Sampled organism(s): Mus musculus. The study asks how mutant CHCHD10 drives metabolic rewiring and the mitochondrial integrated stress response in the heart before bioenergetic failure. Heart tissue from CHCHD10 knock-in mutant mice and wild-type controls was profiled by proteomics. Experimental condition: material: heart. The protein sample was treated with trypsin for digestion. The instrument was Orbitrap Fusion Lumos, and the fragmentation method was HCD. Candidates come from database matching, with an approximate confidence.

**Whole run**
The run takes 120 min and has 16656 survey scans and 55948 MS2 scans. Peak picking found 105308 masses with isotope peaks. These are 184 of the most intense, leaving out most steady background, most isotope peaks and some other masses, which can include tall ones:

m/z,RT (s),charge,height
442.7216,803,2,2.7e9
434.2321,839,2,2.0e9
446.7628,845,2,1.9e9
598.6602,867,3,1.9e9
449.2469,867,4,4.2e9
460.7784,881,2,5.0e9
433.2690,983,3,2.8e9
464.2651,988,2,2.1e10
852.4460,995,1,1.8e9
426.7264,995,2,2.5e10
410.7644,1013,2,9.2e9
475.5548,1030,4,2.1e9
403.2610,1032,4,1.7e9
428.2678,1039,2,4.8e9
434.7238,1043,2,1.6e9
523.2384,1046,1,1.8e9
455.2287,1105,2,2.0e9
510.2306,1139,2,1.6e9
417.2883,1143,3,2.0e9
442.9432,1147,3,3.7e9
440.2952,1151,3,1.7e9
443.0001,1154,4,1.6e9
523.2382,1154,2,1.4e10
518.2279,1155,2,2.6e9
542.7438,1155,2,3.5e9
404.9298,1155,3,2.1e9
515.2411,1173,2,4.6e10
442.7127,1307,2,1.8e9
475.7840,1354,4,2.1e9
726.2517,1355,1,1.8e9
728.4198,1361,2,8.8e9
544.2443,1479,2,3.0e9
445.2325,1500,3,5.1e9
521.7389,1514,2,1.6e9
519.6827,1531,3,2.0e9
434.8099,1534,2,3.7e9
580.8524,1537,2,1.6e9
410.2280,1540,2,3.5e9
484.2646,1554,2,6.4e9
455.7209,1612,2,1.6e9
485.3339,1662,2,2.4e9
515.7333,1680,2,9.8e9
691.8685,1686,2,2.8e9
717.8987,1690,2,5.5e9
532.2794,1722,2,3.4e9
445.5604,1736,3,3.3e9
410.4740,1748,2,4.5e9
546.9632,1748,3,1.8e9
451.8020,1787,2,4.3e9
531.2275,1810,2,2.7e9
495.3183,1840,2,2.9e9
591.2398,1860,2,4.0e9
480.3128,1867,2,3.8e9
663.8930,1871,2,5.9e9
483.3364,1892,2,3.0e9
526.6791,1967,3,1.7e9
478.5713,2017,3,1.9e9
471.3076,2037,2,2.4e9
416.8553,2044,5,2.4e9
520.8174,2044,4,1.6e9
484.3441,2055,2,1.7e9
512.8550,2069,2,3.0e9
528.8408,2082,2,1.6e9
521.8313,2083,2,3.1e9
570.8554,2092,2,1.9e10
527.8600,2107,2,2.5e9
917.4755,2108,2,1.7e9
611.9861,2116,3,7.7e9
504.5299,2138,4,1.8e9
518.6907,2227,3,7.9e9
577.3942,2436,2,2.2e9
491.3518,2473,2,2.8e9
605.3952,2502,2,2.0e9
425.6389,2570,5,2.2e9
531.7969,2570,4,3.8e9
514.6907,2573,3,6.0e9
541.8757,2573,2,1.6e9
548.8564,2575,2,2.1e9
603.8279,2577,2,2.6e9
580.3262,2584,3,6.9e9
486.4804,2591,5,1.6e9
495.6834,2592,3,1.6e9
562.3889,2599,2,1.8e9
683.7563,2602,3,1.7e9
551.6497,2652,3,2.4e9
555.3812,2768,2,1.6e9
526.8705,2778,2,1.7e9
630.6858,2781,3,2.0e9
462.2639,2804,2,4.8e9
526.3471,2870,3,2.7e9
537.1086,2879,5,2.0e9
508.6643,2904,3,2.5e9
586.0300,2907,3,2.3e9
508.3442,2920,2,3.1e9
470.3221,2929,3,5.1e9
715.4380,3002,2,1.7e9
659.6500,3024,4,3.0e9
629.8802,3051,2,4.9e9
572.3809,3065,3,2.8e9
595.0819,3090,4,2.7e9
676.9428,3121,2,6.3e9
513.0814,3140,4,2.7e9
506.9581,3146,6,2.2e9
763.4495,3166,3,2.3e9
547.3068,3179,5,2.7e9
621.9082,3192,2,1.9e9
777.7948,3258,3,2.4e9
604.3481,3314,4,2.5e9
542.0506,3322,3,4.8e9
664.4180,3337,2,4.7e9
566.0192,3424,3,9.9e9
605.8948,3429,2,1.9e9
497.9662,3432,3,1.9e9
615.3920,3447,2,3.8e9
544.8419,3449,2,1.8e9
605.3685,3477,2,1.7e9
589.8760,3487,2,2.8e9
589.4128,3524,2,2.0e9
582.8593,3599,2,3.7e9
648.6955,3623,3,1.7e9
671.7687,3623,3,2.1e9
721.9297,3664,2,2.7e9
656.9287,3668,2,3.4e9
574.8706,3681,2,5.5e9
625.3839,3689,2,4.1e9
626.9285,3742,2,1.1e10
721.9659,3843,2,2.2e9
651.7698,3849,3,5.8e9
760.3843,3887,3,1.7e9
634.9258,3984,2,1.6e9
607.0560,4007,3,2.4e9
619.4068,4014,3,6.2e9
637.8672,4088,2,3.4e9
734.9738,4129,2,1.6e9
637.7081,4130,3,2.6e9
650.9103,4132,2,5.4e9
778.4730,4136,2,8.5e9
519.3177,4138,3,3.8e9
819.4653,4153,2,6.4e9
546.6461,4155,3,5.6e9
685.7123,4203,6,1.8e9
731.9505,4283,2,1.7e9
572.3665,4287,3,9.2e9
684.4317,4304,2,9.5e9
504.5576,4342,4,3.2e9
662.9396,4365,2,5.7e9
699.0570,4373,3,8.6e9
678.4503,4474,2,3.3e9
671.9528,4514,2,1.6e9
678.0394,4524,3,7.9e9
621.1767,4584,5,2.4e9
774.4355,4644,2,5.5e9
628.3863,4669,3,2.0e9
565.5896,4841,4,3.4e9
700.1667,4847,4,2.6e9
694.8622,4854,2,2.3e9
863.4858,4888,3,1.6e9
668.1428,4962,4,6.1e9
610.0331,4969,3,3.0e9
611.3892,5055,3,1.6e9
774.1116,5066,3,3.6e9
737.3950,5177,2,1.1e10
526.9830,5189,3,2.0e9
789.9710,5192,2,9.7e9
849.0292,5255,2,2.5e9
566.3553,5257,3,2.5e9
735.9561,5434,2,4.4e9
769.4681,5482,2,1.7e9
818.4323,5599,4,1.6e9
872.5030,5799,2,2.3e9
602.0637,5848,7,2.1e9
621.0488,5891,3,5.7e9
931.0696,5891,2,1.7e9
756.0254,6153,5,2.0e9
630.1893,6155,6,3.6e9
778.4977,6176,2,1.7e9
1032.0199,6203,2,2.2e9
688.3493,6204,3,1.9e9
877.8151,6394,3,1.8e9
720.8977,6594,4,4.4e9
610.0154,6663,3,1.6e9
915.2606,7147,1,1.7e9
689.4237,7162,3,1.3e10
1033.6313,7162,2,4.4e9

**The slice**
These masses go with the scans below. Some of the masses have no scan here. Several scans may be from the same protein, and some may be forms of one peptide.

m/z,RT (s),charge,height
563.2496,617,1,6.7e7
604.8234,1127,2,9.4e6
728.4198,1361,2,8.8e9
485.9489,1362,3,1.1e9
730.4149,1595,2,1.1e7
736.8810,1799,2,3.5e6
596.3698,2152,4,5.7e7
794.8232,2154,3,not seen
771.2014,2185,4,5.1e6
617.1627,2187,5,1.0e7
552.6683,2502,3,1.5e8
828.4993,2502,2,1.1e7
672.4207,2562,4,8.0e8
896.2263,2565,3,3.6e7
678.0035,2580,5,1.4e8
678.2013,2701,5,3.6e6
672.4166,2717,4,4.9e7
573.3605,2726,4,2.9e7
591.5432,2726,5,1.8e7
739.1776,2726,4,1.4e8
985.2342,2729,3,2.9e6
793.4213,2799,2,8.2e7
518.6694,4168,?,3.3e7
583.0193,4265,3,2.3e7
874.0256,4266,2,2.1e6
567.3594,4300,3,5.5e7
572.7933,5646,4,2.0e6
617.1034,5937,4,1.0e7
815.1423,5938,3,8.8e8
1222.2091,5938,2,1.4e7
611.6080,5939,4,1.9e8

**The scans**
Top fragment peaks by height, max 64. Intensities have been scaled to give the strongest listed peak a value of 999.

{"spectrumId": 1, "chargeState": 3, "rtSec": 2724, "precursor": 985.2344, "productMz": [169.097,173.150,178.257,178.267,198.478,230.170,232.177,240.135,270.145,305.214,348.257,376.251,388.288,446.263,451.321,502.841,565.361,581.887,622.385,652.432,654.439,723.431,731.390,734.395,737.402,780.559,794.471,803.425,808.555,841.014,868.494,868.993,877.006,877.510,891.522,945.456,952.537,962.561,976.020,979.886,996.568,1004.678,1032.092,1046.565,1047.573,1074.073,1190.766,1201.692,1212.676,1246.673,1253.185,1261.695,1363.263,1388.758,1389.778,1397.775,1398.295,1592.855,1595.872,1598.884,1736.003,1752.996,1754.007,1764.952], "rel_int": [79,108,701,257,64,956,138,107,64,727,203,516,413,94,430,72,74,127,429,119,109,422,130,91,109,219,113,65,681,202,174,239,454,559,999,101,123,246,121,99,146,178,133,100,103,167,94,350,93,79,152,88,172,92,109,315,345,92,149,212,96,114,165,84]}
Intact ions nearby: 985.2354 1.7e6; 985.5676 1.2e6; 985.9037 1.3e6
Ion assignments: 451.32 (y1); 565.36 (y2); 622.39 (y3); 723.43 (y4); 794.47 (y5); 891.52 (y6); 446.26 (y6^2+); 962.56 (y7); 1201.69 (y10); 376.25 (b1); 808.56 (b2); 1004.68 (b4); 502.84 (b4^2+); 1190.77 (b5); 1753.00 (b10); 877.01 (b10^2+); 996.57 (b13^2+); 1032.09 (b14^2+); 868.49 (b10-17^2+); 952.54 (b12-17^2+); 348.26 (a1); 780.56 (a2); 169.10 (internal PA); 240.14 (internal PAA); 270.15 (internal PAT); 305.21 (tag ion); 868.99 (b10-17^2+ isotope); 877.51 (b10^2+ isotope); 1754.01 (b10 isotope)
First choice: [TMTpro]-AK[TMTpro]PVWYAGRDPAAAPATGNK[TMTpro]
Probability correct: 0.99

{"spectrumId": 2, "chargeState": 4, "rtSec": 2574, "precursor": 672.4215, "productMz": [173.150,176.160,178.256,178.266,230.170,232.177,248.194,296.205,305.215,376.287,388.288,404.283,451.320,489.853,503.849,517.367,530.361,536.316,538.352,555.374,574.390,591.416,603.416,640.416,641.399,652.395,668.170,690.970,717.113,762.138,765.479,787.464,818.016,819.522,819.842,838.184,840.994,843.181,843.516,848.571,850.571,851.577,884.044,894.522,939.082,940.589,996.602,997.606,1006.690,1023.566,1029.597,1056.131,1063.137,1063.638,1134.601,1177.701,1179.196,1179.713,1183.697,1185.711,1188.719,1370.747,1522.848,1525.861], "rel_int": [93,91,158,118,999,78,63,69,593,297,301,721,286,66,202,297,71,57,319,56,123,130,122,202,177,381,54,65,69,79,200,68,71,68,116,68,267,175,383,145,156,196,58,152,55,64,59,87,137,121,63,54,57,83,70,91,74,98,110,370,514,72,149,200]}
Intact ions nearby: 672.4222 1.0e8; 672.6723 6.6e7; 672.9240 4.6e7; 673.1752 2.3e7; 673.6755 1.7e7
Ion assignments: 451.32 (y1); 538.35 (y2); 652.40 (y3); 765.48 (y4); 894.52 (y5); 1023.57 (y6); 840.99 (y9^2+); 404.28 (b1); 517.37 (b2); 574.39 (b3); 1006.69 (b4); 503.85 (b4^2+); 555.37 (b7^3+); 641.40 (b9^3+); 717.11 (b11^3+); 1134.60 (y7-17); 376.29 (a1); 668.17 (prec-17^4+); 603.42 (internal LGK[TMTpro]); 787.46 (internal PK[TMTpro]QE); 1029.60 (internal PK[TMTpro]QEEL); 305.22 (tag ion)
First choice: [TMTpro]-VLGK[TMTpro]PK[TMTpro]QEELNSK[TMTpro]
Probability correct: 0.99

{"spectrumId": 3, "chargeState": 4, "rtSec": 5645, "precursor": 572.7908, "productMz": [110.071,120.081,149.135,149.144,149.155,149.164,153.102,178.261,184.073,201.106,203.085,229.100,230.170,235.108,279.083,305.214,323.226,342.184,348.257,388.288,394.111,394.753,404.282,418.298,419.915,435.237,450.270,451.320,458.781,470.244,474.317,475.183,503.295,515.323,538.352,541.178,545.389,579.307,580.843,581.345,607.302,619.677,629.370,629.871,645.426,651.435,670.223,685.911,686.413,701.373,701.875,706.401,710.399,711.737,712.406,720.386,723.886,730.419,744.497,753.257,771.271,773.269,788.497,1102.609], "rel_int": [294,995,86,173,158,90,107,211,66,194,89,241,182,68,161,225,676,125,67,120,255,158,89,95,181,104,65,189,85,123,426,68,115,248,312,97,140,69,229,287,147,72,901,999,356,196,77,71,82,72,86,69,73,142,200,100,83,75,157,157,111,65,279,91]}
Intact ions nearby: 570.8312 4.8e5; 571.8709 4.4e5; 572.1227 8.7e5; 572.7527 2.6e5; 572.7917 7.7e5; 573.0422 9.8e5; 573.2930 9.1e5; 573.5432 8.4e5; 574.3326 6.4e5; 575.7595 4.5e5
Ion assignments: 451.32 (y1); 538.35 (y2); 651.44 (y3); 788.50 (y4); 394.75 (y4^2+); 458.78 (y5^2+); 515.32 (y6^2+); 580.84 (y7^2+); 629.37 (y8^2+); 419.92 (y8^3+); 685.91 (y9^2+); 279.08 (b2); 394.11 (b3); 541.18 (b4); 670.22 (b5); 771.27 (b6); 450.27 (y5-17^2+); 753.26 (b6-18); 201.11 (internal PM-28); 229.10 (internal PM); 342.18 (internal LPM); 470.24 (internal PMLQ); 607.30 (internal PMLQH); 720.39 (internal PMLQHI); 110.07 (immonium H); 120.08 (immonium F); 305.21 (tag ion); 581.35 (y7^2+ isotope); 629.87 (y8^2+ isotope); 686.41 (y9^2+ isotope)
First choice: M[Oxidation]MDFETFLPMLQHISK[TMTpro]
Probability correct: 0.60
Not ruled out: MM[Oxidation]DFETFLPMLQHISK[TMTpro] (confidence 0.40)
The doubt is over which residue is modified.

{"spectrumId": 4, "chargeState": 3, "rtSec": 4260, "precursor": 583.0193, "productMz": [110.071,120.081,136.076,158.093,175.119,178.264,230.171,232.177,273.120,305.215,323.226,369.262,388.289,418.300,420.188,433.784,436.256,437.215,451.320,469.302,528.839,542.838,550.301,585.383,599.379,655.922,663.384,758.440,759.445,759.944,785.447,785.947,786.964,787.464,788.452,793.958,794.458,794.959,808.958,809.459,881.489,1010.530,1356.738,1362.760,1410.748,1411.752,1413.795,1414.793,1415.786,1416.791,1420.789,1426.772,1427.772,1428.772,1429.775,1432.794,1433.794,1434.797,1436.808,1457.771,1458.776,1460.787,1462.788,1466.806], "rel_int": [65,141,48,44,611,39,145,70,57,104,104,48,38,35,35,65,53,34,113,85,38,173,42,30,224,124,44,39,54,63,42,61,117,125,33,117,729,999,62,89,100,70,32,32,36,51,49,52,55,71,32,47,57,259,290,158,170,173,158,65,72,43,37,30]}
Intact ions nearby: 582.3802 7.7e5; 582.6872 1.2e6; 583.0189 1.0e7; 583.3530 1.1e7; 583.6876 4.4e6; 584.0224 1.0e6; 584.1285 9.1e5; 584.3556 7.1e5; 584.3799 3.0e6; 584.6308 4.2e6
Ion assignments: 175.12 (y1); 437.22 (y3); 550.30 (y4); 663.38 (y5); 881.49 (y7); 1010.53 (y8); 369.26 (b1^2+); 433.78 (b2^2+); 469.30 (b3^2+); 542.84 (b4^2+); 599.38 (b5^2+); 655.92 (b6^2+); 786.96 (b8^2+); 158.09 (y1-17); 273.12 (y2-17); 420.19 (y3-17); 120.08 (immonium F); 305.22 (tag ion); 787.46 (b8^2+ isotope)
First choice: [TMTpro]-K[TMTpro]EAFLLFDR
Probability correct: 0.99

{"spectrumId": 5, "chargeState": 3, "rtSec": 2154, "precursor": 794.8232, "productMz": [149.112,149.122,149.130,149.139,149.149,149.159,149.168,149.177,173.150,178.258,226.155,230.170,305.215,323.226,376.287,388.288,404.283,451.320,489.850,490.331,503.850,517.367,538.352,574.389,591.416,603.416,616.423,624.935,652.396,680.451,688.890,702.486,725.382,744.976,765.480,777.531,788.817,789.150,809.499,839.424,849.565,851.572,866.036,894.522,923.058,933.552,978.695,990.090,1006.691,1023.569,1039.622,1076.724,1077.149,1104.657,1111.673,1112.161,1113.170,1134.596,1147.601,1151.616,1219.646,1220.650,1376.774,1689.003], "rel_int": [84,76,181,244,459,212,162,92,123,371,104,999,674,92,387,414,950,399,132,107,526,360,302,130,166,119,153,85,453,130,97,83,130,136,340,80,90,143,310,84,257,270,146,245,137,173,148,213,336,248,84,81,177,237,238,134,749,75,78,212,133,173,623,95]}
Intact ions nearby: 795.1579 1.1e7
Compared with scan 2, this peptide measures about 304.21 Da lighter. Shared peaks include scan 2's y1, y2, y3, y4, y5 and y6. Moved by the same mass: that scan's b4 to 702.49.
Ion assignments: 451.32 (y1); 538.35 (y2); 652.40 (y3); 765.48 (y4); 894.52 (y5); 1023.57 (y6); 1151.62 (y7); 702.49 (b4); 616.42 (b6^2+); 680.45 (b7^2+); 744.98 (b8^2+); 809.50 (b9^2+); 866.04 (b10^2+); 923.06 (b11^2+); 1134.60 (y7-17); 1077.15 (y11-17^2+); 788.82 (prec-18^3+); 789.15 (prec-17^3+); 603.42 (internal LGK[TMTpro]); 305.22 (tag ion)
First choice: VLGK[TMTpro]PK[TMTpro]QEELNSK[TMTpro]
Probability correct: 0.99

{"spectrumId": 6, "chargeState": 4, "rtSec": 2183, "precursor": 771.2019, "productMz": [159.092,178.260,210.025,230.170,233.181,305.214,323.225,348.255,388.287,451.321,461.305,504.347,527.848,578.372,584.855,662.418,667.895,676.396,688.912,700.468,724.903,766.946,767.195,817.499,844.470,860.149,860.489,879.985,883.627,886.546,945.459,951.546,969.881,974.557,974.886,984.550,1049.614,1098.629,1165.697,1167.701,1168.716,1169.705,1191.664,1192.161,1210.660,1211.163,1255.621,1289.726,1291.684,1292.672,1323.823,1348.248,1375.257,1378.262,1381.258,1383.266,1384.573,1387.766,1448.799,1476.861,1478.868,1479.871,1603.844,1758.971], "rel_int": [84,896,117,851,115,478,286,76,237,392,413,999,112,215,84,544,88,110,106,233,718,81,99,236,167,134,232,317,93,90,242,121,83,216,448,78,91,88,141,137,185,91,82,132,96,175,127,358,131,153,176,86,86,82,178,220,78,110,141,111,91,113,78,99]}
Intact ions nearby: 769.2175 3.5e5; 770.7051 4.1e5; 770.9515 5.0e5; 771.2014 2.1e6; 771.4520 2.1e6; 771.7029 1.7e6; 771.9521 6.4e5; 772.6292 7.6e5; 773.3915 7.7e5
Ion assignments: 451.32 (y1); 883.63 (y2); 527.85 (y4^2+); 578.37 (y5^2+); 1323.82 (y7); 662.42 (y7^2+); 817.50 (y11^2+); 1098.63 (y16^2+); 1191.66 (y17^2+); 1289.73 (y19^2+); 860.15 (y19^3+); 504.35 (b2); 700.47 (b4); 886.55 (b5); 1049.61 (b6); 1448.80 (b10); 724.90 (b10^2+); 844.47 (b13^2+); 1758.97 (b14); 879.99 (b14^2+); 766.95 (prec-17^4+); 159.09 (immonium W); 305.21 (tag ion); 767.20 (prec-17^4+ isotope); 860.49 (y19^3+ isotope); 1192.16 (y17^2+ isotope)
First choice: AK[TMTpro]PVWYAGRDPAAAPATGNK[TMTpro]K[TMTpro]
Probability correct: 0.99

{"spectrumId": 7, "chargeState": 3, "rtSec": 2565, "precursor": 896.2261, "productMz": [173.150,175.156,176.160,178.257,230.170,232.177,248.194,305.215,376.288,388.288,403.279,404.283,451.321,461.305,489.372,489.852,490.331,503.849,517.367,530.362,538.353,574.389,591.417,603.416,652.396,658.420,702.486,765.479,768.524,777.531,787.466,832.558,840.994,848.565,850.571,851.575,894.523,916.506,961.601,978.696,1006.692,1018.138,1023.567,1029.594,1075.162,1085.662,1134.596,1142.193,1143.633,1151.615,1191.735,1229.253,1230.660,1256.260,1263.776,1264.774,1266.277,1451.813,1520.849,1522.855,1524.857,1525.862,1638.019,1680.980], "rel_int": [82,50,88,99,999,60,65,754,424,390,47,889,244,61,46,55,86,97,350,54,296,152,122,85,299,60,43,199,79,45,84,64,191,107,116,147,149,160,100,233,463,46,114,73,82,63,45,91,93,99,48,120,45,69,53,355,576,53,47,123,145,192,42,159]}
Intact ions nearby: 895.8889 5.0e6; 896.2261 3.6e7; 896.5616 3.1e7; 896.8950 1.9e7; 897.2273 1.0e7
The same neutral mass as scan 2, at another charge and at about the same time. Shared peaks include that scan's b4^2+, y1, y2, y3, y4, y5, y6 and y9^2+.
Ion assignments: 451.32 (y1); 538.35 (y2); 652.40 (y3); 765.48 (y4); 894.52 (y5); 1023.57 (y6); 1151.62 (y7); 1680.98 (y9); 840.99 (y9^2+); 1085.66 (y11^2+); 1142.19 (y12^2+); 404.28 (b1); 517.37 (b2); 574.39 (b3); 1006.69 (b4); 503.85 (b4^2+); 768.52 (b6^2+); 832.56 (b7^2+); 961.60 (b9^2+); 1018.14 (b10^2+); 1075.16 (b11^2+); 1134.60 (y7-17); 376.29 (a1); 489.37 (a2); 978.70 (a4); 490.33 (internal GK[TMTpro]); 530.36 (internal K[TMTpro]P); 603.42 (internal LGK[TMTpro]); 658.42 (internal PK[TMTpro]Q); 787.47 (internal PK[TMTpro]QE); 916.51 (internal PK[TMTpro]QEE); 1029.59 (internal PK[TMTpro]QEEL); 305.22 (tag ion)
First choice: [TMTpro]-VLGK[TMTpro]PK[TMTpro]QEELNSK[TMTpro]
Probability correct: 0.99

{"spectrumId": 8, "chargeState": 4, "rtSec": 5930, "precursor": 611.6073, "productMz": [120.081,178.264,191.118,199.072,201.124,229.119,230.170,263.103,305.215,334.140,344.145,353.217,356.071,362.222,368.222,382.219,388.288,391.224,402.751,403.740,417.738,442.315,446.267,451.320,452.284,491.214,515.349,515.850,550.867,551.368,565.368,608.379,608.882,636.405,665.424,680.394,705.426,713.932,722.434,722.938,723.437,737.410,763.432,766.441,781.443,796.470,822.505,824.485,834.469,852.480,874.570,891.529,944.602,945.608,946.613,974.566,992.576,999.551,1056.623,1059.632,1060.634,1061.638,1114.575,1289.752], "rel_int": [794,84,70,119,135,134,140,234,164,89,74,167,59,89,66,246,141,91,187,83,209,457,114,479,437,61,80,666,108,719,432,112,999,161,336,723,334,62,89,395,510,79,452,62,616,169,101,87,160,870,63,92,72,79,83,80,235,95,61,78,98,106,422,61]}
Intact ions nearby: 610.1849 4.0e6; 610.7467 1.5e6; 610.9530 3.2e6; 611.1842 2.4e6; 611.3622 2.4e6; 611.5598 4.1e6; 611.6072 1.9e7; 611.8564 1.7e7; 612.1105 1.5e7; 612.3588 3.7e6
Ion assignments: 451.32 (y1); 442.32 (y2^2+); 515.85 (y3^2+); 551.37 (y4^2+); 608.88 (y5^2+); 665.42 (y6^2+); 722.94 (y7^2+); 796.47 (y8^2+); 452.28 (b1); 565.37 (b2); 680.39 (b3); 781.44 (b4); 852.48 (b5); 999.55 (b6); 1114.58 (b7); 713.93 (y7-18^2+); 763.43 (b4-18); 834.47 (b5-18); 824.49 (a5); 201.12 (internal LD-28); 229.12 (internal LD); 263.10 (internal FD); 334.14 (internal AFD); 344.15 (internal DLD); 491.21 (internal FDLD); 766.44 (internal DAFK[TMTpro]); 120.08 (immonium F); 305.22 (tag ion); 723.44 (y7^2+ isotope)
First choice: [TMTpro]-FLDTAFDLDAFK[TMTpro]K[TMTpro]
Probability correct: 0.99

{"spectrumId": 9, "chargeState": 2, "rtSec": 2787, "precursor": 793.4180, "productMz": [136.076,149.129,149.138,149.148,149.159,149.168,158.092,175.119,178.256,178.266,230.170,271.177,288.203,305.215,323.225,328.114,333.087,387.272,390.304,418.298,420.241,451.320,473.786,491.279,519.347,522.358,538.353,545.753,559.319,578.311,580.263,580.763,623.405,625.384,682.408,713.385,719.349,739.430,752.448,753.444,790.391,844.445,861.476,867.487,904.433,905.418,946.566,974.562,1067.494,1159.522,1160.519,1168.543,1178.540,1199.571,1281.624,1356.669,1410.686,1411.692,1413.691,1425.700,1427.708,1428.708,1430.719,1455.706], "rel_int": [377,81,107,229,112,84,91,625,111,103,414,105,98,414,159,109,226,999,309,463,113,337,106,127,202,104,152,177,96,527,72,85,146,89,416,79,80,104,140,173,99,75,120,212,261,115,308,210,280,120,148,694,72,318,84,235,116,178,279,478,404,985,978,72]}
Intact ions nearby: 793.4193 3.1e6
Ion assignments: 175.12 (y1); 288.20 (y2); 387.27 (y3); 559.32 (y5); 719.35 (y6); 904.43 (y8); 1067.49 (y9); 1168.54 (y10); 418.30 (b1); 519.35 (b2); 682.41 (b3); 739.43 (b4); 867.49 (b5); 1199.57 (b8); 158.09 (y1-17); 271.18 (y2-17); 390.30 (a1); 333.09 (internal C[Carbamidomethyl]GD); 136.08 (immonium Y); 305.22 (tag ion)
First choice: [TMTpro]-ITYGQC[Carbamidomethyl]GDVLR
Probability correct: 0.99
Probably co-isolated: [TMTpro]-DASPDDQGSYAVIAGSSK[TMTpro] (3+), giving 451.32 (y1); 491.28 (b2); 538.35 (y2); 578.31 (b3); 625.38 (y3); 753.44 (y5); 790.39 (b5); 905.42 (b6)

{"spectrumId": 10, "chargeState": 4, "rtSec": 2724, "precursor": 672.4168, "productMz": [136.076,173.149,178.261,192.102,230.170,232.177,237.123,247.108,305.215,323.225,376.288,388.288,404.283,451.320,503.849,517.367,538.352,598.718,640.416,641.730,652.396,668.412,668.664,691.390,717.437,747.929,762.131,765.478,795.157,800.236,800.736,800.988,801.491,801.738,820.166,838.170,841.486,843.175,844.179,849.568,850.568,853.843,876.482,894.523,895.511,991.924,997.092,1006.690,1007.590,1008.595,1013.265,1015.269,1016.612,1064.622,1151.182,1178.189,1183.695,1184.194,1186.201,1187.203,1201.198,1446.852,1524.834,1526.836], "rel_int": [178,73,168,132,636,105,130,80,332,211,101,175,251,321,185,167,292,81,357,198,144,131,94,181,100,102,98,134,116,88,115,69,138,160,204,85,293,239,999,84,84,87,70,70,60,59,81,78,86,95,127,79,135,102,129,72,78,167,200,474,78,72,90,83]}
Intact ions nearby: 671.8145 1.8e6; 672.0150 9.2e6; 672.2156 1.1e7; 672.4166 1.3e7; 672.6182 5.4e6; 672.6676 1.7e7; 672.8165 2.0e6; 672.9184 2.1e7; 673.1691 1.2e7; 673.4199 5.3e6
Same neutral mass as scan 7, at another charge, but 3 min later. Shared peaks include scan 7's b2, b4, b4^2+, y1, y2, y3, y4 and y5.
Ion assignments: 451.32 (y1); 538.35 (y2); 652.40 (y3); 765.48 (y4); 894.52 (y5); 404.28 (b1); 517.37 (b2); 1006.69 (b4); 503.85 (b4^2+); 376.29 (a1); 305.22 (tag ion)
First choice: [TMTpro]-VLGK[TMTpro]PK[TMTpro]QEELNSK[TMTpro]
Probability correct: 0.90

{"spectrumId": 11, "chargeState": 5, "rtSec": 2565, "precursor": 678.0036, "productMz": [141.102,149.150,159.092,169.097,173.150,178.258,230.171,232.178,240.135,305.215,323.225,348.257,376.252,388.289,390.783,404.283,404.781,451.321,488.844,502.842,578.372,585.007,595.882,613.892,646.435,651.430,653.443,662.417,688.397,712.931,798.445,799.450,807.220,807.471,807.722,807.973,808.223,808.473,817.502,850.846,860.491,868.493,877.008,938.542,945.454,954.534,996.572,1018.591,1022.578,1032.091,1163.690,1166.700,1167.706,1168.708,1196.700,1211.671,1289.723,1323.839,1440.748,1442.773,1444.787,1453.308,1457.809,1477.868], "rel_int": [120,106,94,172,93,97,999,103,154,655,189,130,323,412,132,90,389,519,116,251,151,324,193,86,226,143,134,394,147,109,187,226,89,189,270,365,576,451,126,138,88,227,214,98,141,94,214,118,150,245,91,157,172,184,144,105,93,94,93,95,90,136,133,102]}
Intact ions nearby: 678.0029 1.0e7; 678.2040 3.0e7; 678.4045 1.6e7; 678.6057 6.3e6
Relative to scan 6, this peptide measures about 304.20 Da heavier. Shared peaks include scan 6's y1, y5^2+, y7, y7^2+, y11^2+ and y19^2+. Moved by the same mass, divided by the ion's charge: scan 6's b10^2+ to 877.01, b13^2+ to 996.57, b14^2+ to 1032.09.
Ion assignments: 451.32 (y1); 578.37 (y5^2+); 613.89 (y6^2+); 1323.84 (y7); 662.42 (y7^2+); 817.50 (y11^2+); 1289.72 (y19^2+); 376.25 (b1); 404.78 (b2^2+); 502.84 (b4^2+); 595.88 (b5^2+); 712.93 (b7^2+); 877.01 (b10^2+); 585.01 (b10^3+); 996.57 (b13^2+); 1032.09 (b14^2+); 688.40 (b14^3+); 868.49 (b10-17^2+); 348.26 (a1); 240.14 (internal PAA); 159.09 (immonium W); 305.22 (tag ion)
First choice: [TMTpro]-AK[TMTpro]PVWYAGRDPAAAPATGNK[TMTpro]K[TMTpro]
Probability correct: 0.99

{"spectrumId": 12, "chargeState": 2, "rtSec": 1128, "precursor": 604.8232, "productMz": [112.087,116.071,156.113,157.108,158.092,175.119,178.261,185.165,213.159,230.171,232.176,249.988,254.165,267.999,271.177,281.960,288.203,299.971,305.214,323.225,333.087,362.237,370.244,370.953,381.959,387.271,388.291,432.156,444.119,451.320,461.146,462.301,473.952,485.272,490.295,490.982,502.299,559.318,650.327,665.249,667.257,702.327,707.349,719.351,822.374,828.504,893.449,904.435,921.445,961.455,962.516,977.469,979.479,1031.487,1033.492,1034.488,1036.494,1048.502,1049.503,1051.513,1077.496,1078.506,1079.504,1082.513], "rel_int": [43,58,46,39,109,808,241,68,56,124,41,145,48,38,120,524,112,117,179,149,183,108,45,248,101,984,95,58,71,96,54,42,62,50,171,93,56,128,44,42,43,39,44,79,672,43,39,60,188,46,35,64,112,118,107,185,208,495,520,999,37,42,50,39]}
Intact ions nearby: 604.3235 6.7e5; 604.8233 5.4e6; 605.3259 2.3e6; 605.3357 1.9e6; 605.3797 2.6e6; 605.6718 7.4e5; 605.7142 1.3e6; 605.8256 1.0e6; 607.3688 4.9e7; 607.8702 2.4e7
Against scan 9, the neutral mass is about 377.19 Da lighter. The peaks in common include that scan's y1, y2, y3, y5 and y6. Moved by the same mass: scan 9's b4 to 362.24 (b1 here), b5 to 490.30 (b2 here), b8 to 822.37 (b5 here).
Ion assignments: 175.12 (y1); 288.20 (y2); 387.27 (y3); 502.30 (y4); 559.32 (y5); 719.35 (y6); 362.24 (b1); 490.30 (b2); 650.33 (b3); 707.35 (b4); 822.37 (b5); 921.45 (b6); 157.11 (y1-18); 158.09 (y1-17); 271.18 (y2-17); 370.24 (y3-17); 485.27 (y4-17); 702.33 (y6-17); 462.30 (a2); 893.45 (a6); 333.09 (internal C[Carbamidomethyl]GD); 432.16 (internal C[Carbamidomethyl]GDV); 461.15 (internal QC[Carbamidomethyl]GD); 112.09 (immonium R-17); 305.21 (tag ion)
First choice: [TMTpro]-GQC[Carbamidomethyl]GDVLR
Probability correct: 0.99

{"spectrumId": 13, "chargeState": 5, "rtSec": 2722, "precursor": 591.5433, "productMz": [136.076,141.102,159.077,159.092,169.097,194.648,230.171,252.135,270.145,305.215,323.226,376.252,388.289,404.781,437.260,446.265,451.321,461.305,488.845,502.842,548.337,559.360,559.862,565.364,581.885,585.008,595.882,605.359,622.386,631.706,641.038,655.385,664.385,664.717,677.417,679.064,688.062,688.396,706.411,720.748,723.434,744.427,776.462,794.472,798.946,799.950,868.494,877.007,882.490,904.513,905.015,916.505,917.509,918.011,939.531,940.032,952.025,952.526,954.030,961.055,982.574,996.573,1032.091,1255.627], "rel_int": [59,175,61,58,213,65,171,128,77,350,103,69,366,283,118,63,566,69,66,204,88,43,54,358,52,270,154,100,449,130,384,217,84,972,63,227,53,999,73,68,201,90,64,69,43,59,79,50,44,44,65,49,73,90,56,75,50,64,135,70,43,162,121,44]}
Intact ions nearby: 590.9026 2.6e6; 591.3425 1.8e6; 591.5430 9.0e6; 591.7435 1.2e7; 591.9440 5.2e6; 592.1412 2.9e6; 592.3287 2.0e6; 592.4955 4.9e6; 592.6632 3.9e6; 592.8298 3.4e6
Same neutral mass as scan 1, at another charge and at about the same time. Recurring here: scan 1's b13^2+, b14^2+, y1, y2, y3, y4, y5 and y6^2+.
Ion assignments: 451.32 (y1); 565.36 (y2); 622.39 (y3); 723.43 (y4); 794.47 (y5); 446.27 (y6^2+); 376.25 (b1); 404.78 (b2^2+); 502.84 (b4^2+); 595.88 (b5^2+); 677.42 (b6^2+); 877.01 (b10^2+); 585.01 (b10^3+); 961.06 (b12^2+); 641.04 (b12^3+); 996.57 (b13^2+); 664.72 (b13^3+); 1032.09 (b14^2+); 688.40 (b14^3+); 720.75 (b15^3+); 744.43 (b16^3+); 548.34 (y2-17); 605.36 (y3-17); 706.41 (y4-17); 776.46 (y5-18); 437.26 (y6-18^2+); 868.49 (b10-17^2+); 141.10 (internal PA-28); 159.08 (internal TG); 169.10 (internal PA); 252.14 (internal PAT-18); 270.15 (internal PAT); 136.08 (immonium Y); 159.09 (immonium W); 305.22 (tag ion)
First choice: [TMTpro]-AK[TMTpro]PVWYAGRDPAAAPATGNK[TMTpro]
Probability correct: 0.99

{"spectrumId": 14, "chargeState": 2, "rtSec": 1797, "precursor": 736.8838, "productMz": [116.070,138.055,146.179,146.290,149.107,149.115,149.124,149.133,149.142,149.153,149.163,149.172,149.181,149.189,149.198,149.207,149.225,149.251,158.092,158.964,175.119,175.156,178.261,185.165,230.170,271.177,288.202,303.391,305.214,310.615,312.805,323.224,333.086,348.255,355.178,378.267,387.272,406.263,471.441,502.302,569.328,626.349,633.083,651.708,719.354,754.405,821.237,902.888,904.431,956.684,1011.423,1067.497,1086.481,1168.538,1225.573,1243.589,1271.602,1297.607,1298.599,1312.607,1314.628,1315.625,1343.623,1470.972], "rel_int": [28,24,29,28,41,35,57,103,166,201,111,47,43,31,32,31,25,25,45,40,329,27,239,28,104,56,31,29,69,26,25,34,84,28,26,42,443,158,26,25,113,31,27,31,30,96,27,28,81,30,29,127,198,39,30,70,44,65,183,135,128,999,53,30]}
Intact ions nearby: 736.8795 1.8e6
Compared with scan 9, this peptide measures about 113.07 Da lighter. Recurring here: scan 9's y1, y2, y3, y6, y8 and y9. Moved by the same mass: that scan's b3 to 569.33 (b2 here), b4 to 626.35 (b3 here), b5 to 754.41 (b4 here), b8 to 1086.48 (b7 here).
Ion assignments: 175.12 (y1); 288.20 (y2); 387.27 (y3); 502.30 (y4); 719.35 (y6); 904.43 (y8); 1067.50 (y9); 406.26 (b1); 569.33 (b2); 626.35 (b3); 754.41 (b4); 1086.48 (b7); 158.09 (y1-17); 271.18 (y2-17); 1168.54 (b8-17); 378.27 (a1); 333.09 (internal C[Carbamidomethyl]GD); 305.21 (tag ion)
First choice: [TMTpro]-TYGQC[Carbamidomethyl]GDVLR
Probability correct: 0.90

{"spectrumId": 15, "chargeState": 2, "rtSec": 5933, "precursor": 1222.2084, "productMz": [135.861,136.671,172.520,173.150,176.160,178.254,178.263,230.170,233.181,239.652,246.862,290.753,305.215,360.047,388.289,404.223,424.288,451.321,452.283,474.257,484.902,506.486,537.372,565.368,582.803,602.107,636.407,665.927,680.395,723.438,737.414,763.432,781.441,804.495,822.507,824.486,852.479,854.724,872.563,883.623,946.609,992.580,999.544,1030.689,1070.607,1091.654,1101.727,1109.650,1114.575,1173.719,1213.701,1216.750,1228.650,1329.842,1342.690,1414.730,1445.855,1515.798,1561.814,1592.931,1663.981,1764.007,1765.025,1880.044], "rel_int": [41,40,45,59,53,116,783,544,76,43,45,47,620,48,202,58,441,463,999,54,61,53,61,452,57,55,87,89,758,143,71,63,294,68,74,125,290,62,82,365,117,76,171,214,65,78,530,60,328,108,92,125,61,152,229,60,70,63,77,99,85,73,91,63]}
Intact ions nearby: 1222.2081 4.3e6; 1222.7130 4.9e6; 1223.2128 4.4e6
Same neutral mass as scan 8, at another charge and at about the same time. Recurring here: scan 8's b1, b2, b3, b4, b5, b6, b7 and y1.
Ion assignments: 451.32 (y1); 883.62 (y2); 1030.69 (y3); 1101.73 (y4); 1216.75 (y5); 1329.84 (y6); 1764.01 (y10); 452.28 (b1); 565.37 (b2); 680.40 (b3); 781.44 (b4); 852.48 (b5); 999.54 (b6); 1114.58 (b7); 1342.69 (b9); 763.43 (b4-18); 424.29 (a1); 537.37 (a2); 824.49 (a5); 1213.70 (prec-17^2+); 305.22 (tag ion); 1765.03 (y10 isotope)
First choice: [TMTpro]-FLDTAFDLDAFK[TMTpro]K[TMTpro]
Probability correct: 0.99

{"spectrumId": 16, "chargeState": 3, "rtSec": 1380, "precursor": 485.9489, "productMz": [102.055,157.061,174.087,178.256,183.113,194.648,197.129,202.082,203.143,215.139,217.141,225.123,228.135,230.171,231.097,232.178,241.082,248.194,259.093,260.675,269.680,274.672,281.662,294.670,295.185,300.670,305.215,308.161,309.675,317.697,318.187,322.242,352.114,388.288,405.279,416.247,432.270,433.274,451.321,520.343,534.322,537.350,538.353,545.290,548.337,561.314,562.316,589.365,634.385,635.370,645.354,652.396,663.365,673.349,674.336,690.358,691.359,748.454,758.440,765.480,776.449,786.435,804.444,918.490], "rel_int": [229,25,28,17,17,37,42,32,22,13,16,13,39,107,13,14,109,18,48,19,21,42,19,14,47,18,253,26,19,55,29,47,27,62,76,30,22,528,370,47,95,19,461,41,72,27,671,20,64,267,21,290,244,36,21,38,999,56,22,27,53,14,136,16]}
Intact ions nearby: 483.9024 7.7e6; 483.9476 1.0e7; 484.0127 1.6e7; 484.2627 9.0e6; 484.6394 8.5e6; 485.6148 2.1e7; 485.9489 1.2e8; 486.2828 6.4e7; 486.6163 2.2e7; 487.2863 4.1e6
Against scan 5, this peptide measures about 926.62 Da lighter. The peaks in common include that scan's y1, y2, y3 and y4.
Ion assignments: 451.32 (y1); 538.35 (y2); 269.68 (y2^2+); 652.40 (y3); 765.48 (y4); 433.27 (b1); 562.32 (b2); 691.36 (b3); 804.44 (b4); 918.49 (b5); 520.34 (y2-18); 260.68 (y2-18^2+); 634.39 (y3-18); 635.37 (y3-17); 317.70 (y3-18^2+); 318.19 (y3-17^2+); 748.45 (y4-17); 545.29 (b2-17); 673.35 (b3-18); 674.34 (b3-17); 786.44 (b4-18); 405.28 (a1); 534.32 (a2); 663.37 (a3); 776.45 (a4); 174.09 (internal NS-28); 202.08 (internal NS); 228.14 (internal LN); 231.10 (internal EE-28); 241.08 (internal EE-18); 259.09 (internal EE); 102.06 (immonium E); 305.22 (tag ion)
First choice: [TMTpro]-QEELNSK[TMTpro]
Probability correct: 0.99

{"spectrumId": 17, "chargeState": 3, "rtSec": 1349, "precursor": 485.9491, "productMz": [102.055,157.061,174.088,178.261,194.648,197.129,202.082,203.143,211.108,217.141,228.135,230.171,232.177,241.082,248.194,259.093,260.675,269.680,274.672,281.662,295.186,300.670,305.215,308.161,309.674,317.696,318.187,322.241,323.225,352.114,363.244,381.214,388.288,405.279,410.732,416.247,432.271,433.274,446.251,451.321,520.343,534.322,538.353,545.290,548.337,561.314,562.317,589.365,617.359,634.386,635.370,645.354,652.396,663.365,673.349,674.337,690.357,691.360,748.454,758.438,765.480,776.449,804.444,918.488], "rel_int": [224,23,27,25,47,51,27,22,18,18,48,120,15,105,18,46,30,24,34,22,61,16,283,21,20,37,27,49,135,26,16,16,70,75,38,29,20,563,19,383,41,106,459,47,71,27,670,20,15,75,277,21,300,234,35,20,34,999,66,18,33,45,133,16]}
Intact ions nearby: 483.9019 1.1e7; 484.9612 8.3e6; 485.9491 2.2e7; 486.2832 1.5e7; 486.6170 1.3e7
The same precursor as scan 16. The peaks in common include scan 16's b3, b4, b5, y1, y2, y2^2+, y3 and y4.
Ion assignments: 451.32 (y1); 538.35 (y2); 269.68 (y2^2+); 652.40 (y3); 765.48 (y4); 433.27 (b1); 562.32 (b2); 691.36 (b3); 804.44 (b4); 918.49 (b5); 520.34 (y2-18); 260.68 (y2-18^2+); 634.39 (y3-18); 635.37 (y3-17); 317.70 (y3-18^2+); 318.19 (y3-17^2+); 748.45 (y4-17); 545.29 (b2-17); 673.35 (b3-18); 674.34 (b3-17); 405.28 (a1); 534.32 (a2); 663.37 (a3); 776.45 (a4); 174.09 (internal NS-28); 202.08 (internal NS); 228.14 (internal LN); 241.08 (internal EE-18); 259.09 (internal EE); 102.06 (immonium E); 305.22 (tag ion)
First choice: [TMTpro]-QEELNSK[TMTpro]
Probability correct: 0.99

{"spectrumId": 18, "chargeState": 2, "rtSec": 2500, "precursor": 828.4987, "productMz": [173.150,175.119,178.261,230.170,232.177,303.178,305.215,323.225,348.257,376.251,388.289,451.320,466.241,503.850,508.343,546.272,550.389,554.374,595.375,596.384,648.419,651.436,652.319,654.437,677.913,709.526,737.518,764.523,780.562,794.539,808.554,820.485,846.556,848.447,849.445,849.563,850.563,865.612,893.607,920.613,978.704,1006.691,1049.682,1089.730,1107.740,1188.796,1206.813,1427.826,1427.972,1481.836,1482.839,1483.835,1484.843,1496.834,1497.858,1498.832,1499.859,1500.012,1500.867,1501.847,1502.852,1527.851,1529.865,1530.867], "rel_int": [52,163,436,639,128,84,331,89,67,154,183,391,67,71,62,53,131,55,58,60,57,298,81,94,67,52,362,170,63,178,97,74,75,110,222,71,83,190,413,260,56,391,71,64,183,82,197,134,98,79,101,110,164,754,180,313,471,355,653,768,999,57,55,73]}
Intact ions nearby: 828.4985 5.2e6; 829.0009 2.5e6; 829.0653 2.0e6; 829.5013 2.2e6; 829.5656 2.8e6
Ion assignments: 175.12 (y1); 303.18 (y3); 466.24 (y4); 652.32 (y5); 848.45 (y7); 376.25 (b1); 808.55 (b2); 348.26 (a1); 780.56 (a2); 305.22 (tag ion)
First choice: [TMTpro]-AK[TMTpro]PVWYAGR
Probability correct: 0.90
Probably co-isolated: [TMTpro]-K[TMTpro]GVITVK[TMTpro] (2+), giving 451.32 (y1); 550.39 (y2); 651.44 (y3); 764.52 (y4); 794.54 (b2); 893.61 (b3); 920.61 (y6); 1006.69 (b4); 1107.74 (b5); 1206.81 (b6)

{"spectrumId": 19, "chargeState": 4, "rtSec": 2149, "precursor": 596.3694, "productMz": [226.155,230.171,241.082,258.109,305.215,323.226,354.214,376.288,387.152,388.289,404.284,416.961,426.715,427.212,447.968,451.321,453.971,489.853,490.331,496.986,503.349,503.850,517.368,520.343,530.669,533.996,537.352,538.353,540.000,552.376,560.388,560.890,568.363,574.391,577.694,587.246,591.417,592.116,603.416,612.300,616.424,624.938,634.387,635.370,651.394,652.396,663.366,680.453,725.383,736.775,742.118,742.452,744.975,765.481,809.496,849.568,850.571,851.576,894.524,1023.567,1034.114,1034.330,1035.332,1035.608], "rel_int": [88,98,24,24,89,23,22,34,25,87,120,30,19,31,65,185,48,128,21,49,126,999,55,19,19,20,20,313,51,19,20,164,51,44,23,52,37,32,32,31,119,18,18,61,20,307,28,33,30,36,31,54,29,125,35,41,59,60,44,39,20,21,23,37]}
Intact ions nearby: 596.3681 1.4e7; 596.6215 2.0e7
Same neutral mass as scan 5, at another charge and at about the same time. The peaks in common include that scan's b8^2+, b9^2+, y1, y2, y3, y4, y5 and y6.
Ion assignments: 451.32 (y1); 538.35 (y2); 652.40 (y3); 765.48 (y4); 894.52 (y5); 1023.57 (y6); 616.42 (b6^2+); 680.45 (b7^2+); 453.97 (b7^3+); 744.98 (b8^2+); 496.99 (b8^3+); 809.50 (b9^2+); 540.00 (b9^3+); 577.69 (b10^3+); 520.34 (y2-18); 634.39 (y3-18); 635.37 (y3-17); 592.12 (prec-17^4+); 387.15 (internal QEE); 603.42 (internal LGK[TMTpro]); 305.22 (tag ion)
First choice: VLGK[TMTpro]PK[TMTpro]QEELNSK[TMTpro]
Probability correct: 0.99

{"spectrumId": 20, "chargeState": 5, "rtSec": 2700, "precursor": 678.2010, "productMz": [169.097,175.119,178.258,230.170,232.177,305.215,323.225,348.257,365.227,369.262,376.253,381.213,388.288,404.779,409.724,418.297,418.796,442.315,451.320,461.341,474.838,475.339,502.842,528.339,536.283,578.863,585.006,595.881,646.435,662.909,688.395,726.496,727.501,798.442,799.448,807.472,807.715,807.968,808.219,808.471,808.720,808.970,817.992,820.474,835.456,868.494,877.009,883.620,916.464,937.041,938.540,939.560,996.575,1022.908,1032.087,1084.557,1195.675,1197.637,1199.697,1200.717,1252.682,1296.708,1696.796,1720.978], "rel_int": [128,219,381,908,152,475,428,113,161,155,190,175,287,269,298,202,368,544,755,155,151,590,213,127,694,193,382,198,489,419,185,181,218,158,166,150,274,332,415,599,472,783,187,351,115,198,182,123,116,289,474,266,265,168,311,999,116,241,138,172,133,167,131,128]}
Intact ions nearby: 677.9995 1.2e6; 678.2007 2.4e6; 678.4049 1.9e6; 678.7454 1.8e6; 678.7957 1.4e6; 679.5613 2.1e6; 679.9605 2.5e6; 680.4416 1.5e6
Against scan 11, this peptide measures about 0.99 Da heavier. Shared peaks include that scan's b4^2+, b5^2+, b10^2+, b10^3+, b13^2+, b14^2+, b14^3+ and y1. Shifted by that mass, divided by the ion's charge: scan 11's y5^2+ to 578.86, y7^2+ to 662.91, y11^2+ to 817.99.
Ion assignments: 451.32 (y1); 883.62 (y2); 442.32 (y2^2+); 528.34 (y4^2+); 578.86 (y5^2+); 662.91 (y7^2+); 817.99 (y11^2+); 376.25 (b1); 404.78 (b2^2+); 502.84 (b4^2+); 595.88 (b5^2+); 877.01 (b10^2+); 585.01 (b10^3+); 996.58 (b13^2+); 1032.09 (b14^2+); 688.40 (b14^3+); 1252.68 (b19^2+); 835.46 (b19^3+); 868.49 (b10-17^2+); 348.26 (a1); 305.22 (tag ion)
First choice: [TMTpro]-AK[TMTpro]PVWYAGRDPAAAPATGN[Deamidated]K[TMTpro]K[TMTpro]
Probability correct: 0.99

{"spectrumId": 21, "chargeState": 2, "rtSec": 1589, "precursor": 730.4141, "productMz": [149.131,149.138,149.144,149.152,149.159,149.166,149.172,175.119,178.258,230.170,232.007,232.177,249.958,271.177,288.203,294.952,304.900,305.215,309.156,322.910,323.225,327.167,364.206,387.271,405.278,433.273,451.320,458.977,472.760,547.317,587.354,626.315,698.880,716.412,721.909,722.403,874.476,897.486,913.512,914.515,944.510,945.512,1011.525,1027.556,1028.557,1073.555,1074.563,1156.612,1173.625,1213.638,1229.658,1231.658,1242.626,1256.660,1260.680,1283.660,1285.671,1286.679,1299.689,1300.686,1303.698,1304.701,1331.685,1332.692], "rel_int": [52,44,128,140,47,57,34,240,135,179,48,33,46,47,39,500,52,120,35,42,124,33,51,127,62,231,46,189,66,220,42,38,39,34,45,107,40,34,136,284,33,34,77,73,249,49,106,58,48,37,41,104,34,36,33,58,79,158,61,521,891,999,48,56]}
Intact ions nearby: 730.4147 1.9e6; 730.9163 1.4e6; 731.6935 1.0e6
Ion assignments: 175.12 (y1); 288.20 (y2); 387.27 (y3); 587.35 (y5); 913.51 (y8); 1027.56 (y9); 433.27 (b1); 547.32 (b2); 944.51 (b6); 1073.56 (b7); 271.18 (y2-17); 405.28 (a1); 305.22 (tag ion); 945.51 (b6 isotope)
First choice: [TMTpro]-QNPTQAEVLR
Probability correct: 0.99

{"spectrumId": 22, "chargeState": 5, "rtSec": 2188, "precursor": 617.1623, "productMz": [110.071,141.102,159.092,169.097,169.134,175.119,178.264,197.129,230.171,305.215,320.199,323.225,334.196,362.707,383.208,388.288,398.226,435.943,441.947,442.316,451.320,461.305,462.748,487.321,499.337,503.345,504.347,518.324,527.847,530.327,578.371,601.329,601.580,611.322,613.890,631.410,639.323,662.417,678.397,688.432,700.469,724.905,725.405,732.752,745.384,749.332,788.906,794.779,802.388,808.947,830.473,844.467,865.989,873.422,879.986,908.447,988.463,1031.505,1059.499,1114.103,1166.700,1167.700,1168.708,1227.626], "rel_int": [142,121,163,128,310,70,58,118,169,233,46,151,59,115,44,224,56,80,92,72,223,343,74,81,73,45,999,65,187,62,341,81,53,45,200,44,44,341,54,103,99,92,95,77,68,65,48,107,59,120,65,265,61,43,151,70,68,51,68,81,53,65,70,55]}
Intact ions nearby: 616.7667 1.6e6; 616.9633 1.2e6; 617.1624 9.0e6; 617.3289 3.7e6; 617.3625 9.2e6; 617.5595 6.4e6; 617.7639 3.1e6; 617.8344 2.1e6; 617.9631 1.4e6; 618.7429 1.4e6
The same neutral mass as scan 6, at another charge and at about the same time. Recurring here: scan 6's b4, b10^2+, b13^2+, b14^2+, y1, y4^2+, y5^2+ and y7^2+.
Ion assignments: 451.32 (y1); 442.32 (y2^2+); 499.34 (y3^2+); 527.85 (y4^2+); 578.37 (y5^2+); 613.89 (y6^2+); 662.42 (y7^2+); 441.95 (y7^3+); 678.40 (y15^3+); 732.75 (y16^3+); 794.78 (y17^3+); 504.35 (b2); 700.47 (b4); 724.91 (b10^2+); 808.95 (b12^2+); 844.47 (b13^2+); 879.99 (b14^2+); 487.32 (b2-17); 141.10 (internal PA-28); 169.10 (internal PA); 169.13 (internal PV-28); 197.13 (internal PV); 383.21 (internal PVW); 159.09 (immonium W); 305.22 (tag ion); 725.41 (b10^2+ isotope)
First choice: AK[TMTpro]PVWYAGRDPAAAPATGNK[TMTpro]K[TMTpro]
Probability correct: 0.99

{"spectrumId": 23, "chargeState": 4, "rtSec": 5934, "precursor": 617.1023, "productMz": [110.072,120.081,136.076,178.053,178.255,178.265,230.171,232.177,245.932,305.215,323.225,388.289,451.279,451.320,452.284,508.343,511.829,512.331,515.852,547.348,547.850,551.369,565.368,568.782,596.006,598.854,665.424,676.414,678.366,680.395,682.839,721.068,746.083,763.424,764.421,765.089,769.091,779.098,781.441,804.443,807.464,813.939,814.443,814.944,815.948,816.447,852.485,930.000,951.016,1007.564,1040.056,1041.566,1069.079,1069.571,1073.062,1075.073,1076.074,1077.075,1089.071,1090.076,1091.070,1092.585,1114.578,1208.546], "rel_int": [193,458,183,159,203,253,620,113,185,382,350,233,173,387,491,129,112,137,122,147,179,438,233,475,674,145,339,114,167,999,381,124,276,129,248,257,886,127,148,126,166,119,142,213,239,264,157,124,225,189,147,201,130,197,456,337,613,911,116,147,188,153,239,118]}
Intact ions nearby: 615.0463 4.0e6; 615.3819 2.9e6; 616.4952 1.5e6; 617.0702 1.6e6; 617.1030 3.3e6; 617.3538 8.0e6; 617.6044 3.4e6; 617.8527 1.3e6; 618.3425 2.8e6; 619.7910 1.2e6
Ion assignments: -
First choice: none found

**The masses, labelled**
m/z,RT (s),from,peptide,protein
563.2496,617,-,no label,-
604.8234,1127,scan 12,[TMTpro]-GQC[Carbamidomethyl]GDVLR,Myl3 (or a close relative)
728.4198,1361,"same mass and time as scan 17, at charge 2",[TMTpro]-QEELNSK[TMTpro],Myl3
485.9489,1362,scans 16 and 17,[TMTpro]-QEELNSK[TMTpro],Myl3
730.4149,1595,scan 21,[TMTpro]-QNPTQAEVLR,Myl3
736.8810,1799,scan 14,[TMTpro]-TYGQC[Carbamidomethyl]GDVLR,Myl3 (or a close relative)
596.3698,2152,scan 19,VLGK[TMTpro]PK[TMTpro]QEELNSK[TMTpro],Myl3
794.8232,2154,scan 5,VLGK[TMTpro]PK[TMTpro]QEELNSK[TMTpro],Myl3
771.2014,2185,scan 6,AK[TMTpro]PVWYAGRDPAAAPATGNK[TMTpro]K[TMTpro],Ogdh
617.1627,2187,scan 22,AK[TMTpro]PVWYAGRDPAAAPATGNK[TMTpro]K[TMTpro],Ogdh
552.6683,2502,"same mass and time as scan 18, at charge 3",[TMTpro]-AK[TMTpro]PVWYAGR,Ogdh
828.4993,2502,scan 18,[TMTpro]-AK[TMTpro]PVWYAGR,Ogdh
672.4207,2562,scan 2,[TMTpro]-VLGK[TMTpro]PK[TMTpro]QEELNSK[TMTpro],Myl3
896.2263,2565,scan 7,[TMTpro]-VLGK[TMTpro]PK[TMTpro]QEELNSK[TMTpro],Myl3
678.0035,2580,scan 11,[TMTpro]-AK[TMTpro]PVWYAGRDPAAAPATGNK[TMTpro]K[TMTpro],Ogdh
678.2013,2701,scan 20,[TMTpro]-AK[TMTpro]PVWYAGRDPAAAPATGN[Deamidated]K[TMTpro]K[TMTpro],Ogdh
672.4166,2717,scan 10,[TMTpro]-VLGK[TMTpro]PK[TMTpro]QEELNSK[TMTpro],Myl3
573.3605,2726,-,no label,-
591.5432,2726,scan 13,[TMTpro]-AK[TMTpro]PVWYAGRDPAAAPATGNK[TMTpro],Ogdh
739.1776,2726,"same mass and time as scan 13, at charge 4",[TMTpro]-AK[TMTpro]PVWYAGRDPAAAPATGNK[TMTpro],Ogdh
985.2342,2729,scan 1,[TMTpro]-AK[TMTpro]PVWYAGRDPAAAPATGNK[TMTpro],Ogdh
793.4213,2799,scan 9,[TMTpro]-ITYGQC[Carbamidomethyl]GDVLR,Myl3 (or a close relative)
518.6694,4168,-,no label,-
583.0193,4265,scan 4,[TMTpro]-K[TMTpro]EAFLLFDR,Myl3 (or a close relative)
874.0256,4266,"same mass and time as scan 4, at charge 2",[TMTpro]-K[TMTpro]EAFLLFDR,Myl3 (or a close relative)
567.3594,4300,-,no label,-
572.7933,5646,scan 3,M[Oxidation]MDFETFLPMLQHISK[TMTpro] (site uncertain),Myl3
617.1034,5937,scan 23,no label,-
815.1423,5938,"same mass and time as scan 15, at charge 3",[TMTpro]-FLDTAFDLDAFK[TMTpro]K[TMTpro],Ogdh
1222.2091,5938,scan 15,[TMTpro]-FLDTAFDLDAFK[TMTpro]K[TMTpro],Ogdh
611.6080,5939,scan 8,[TMTpro]-FLDTAFDLDAFK[TMTpro]K[TMTpro],Ogdh

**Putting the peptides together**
- Scans 1, 6, 8, 11, 13, 15, 18, 20 and 22: 4 peptides of 2-oxoglutarate dehydrogenase complex component E1 (Ogdh, Q60597). These scans cover residues 980-1000 and 1009-1021 of its 1023 residues.
- Scans 2, 3, 4, 5, 7, 9, 10, 12, 14, 16, 17, 19 and 21: 8 peptides of Myosin light chain 3 (Myl3, P09542). These scans cover residues 64-72, 80-90 and 94-132 of its 204 residues. 4 of the peptides could also come from a close relative.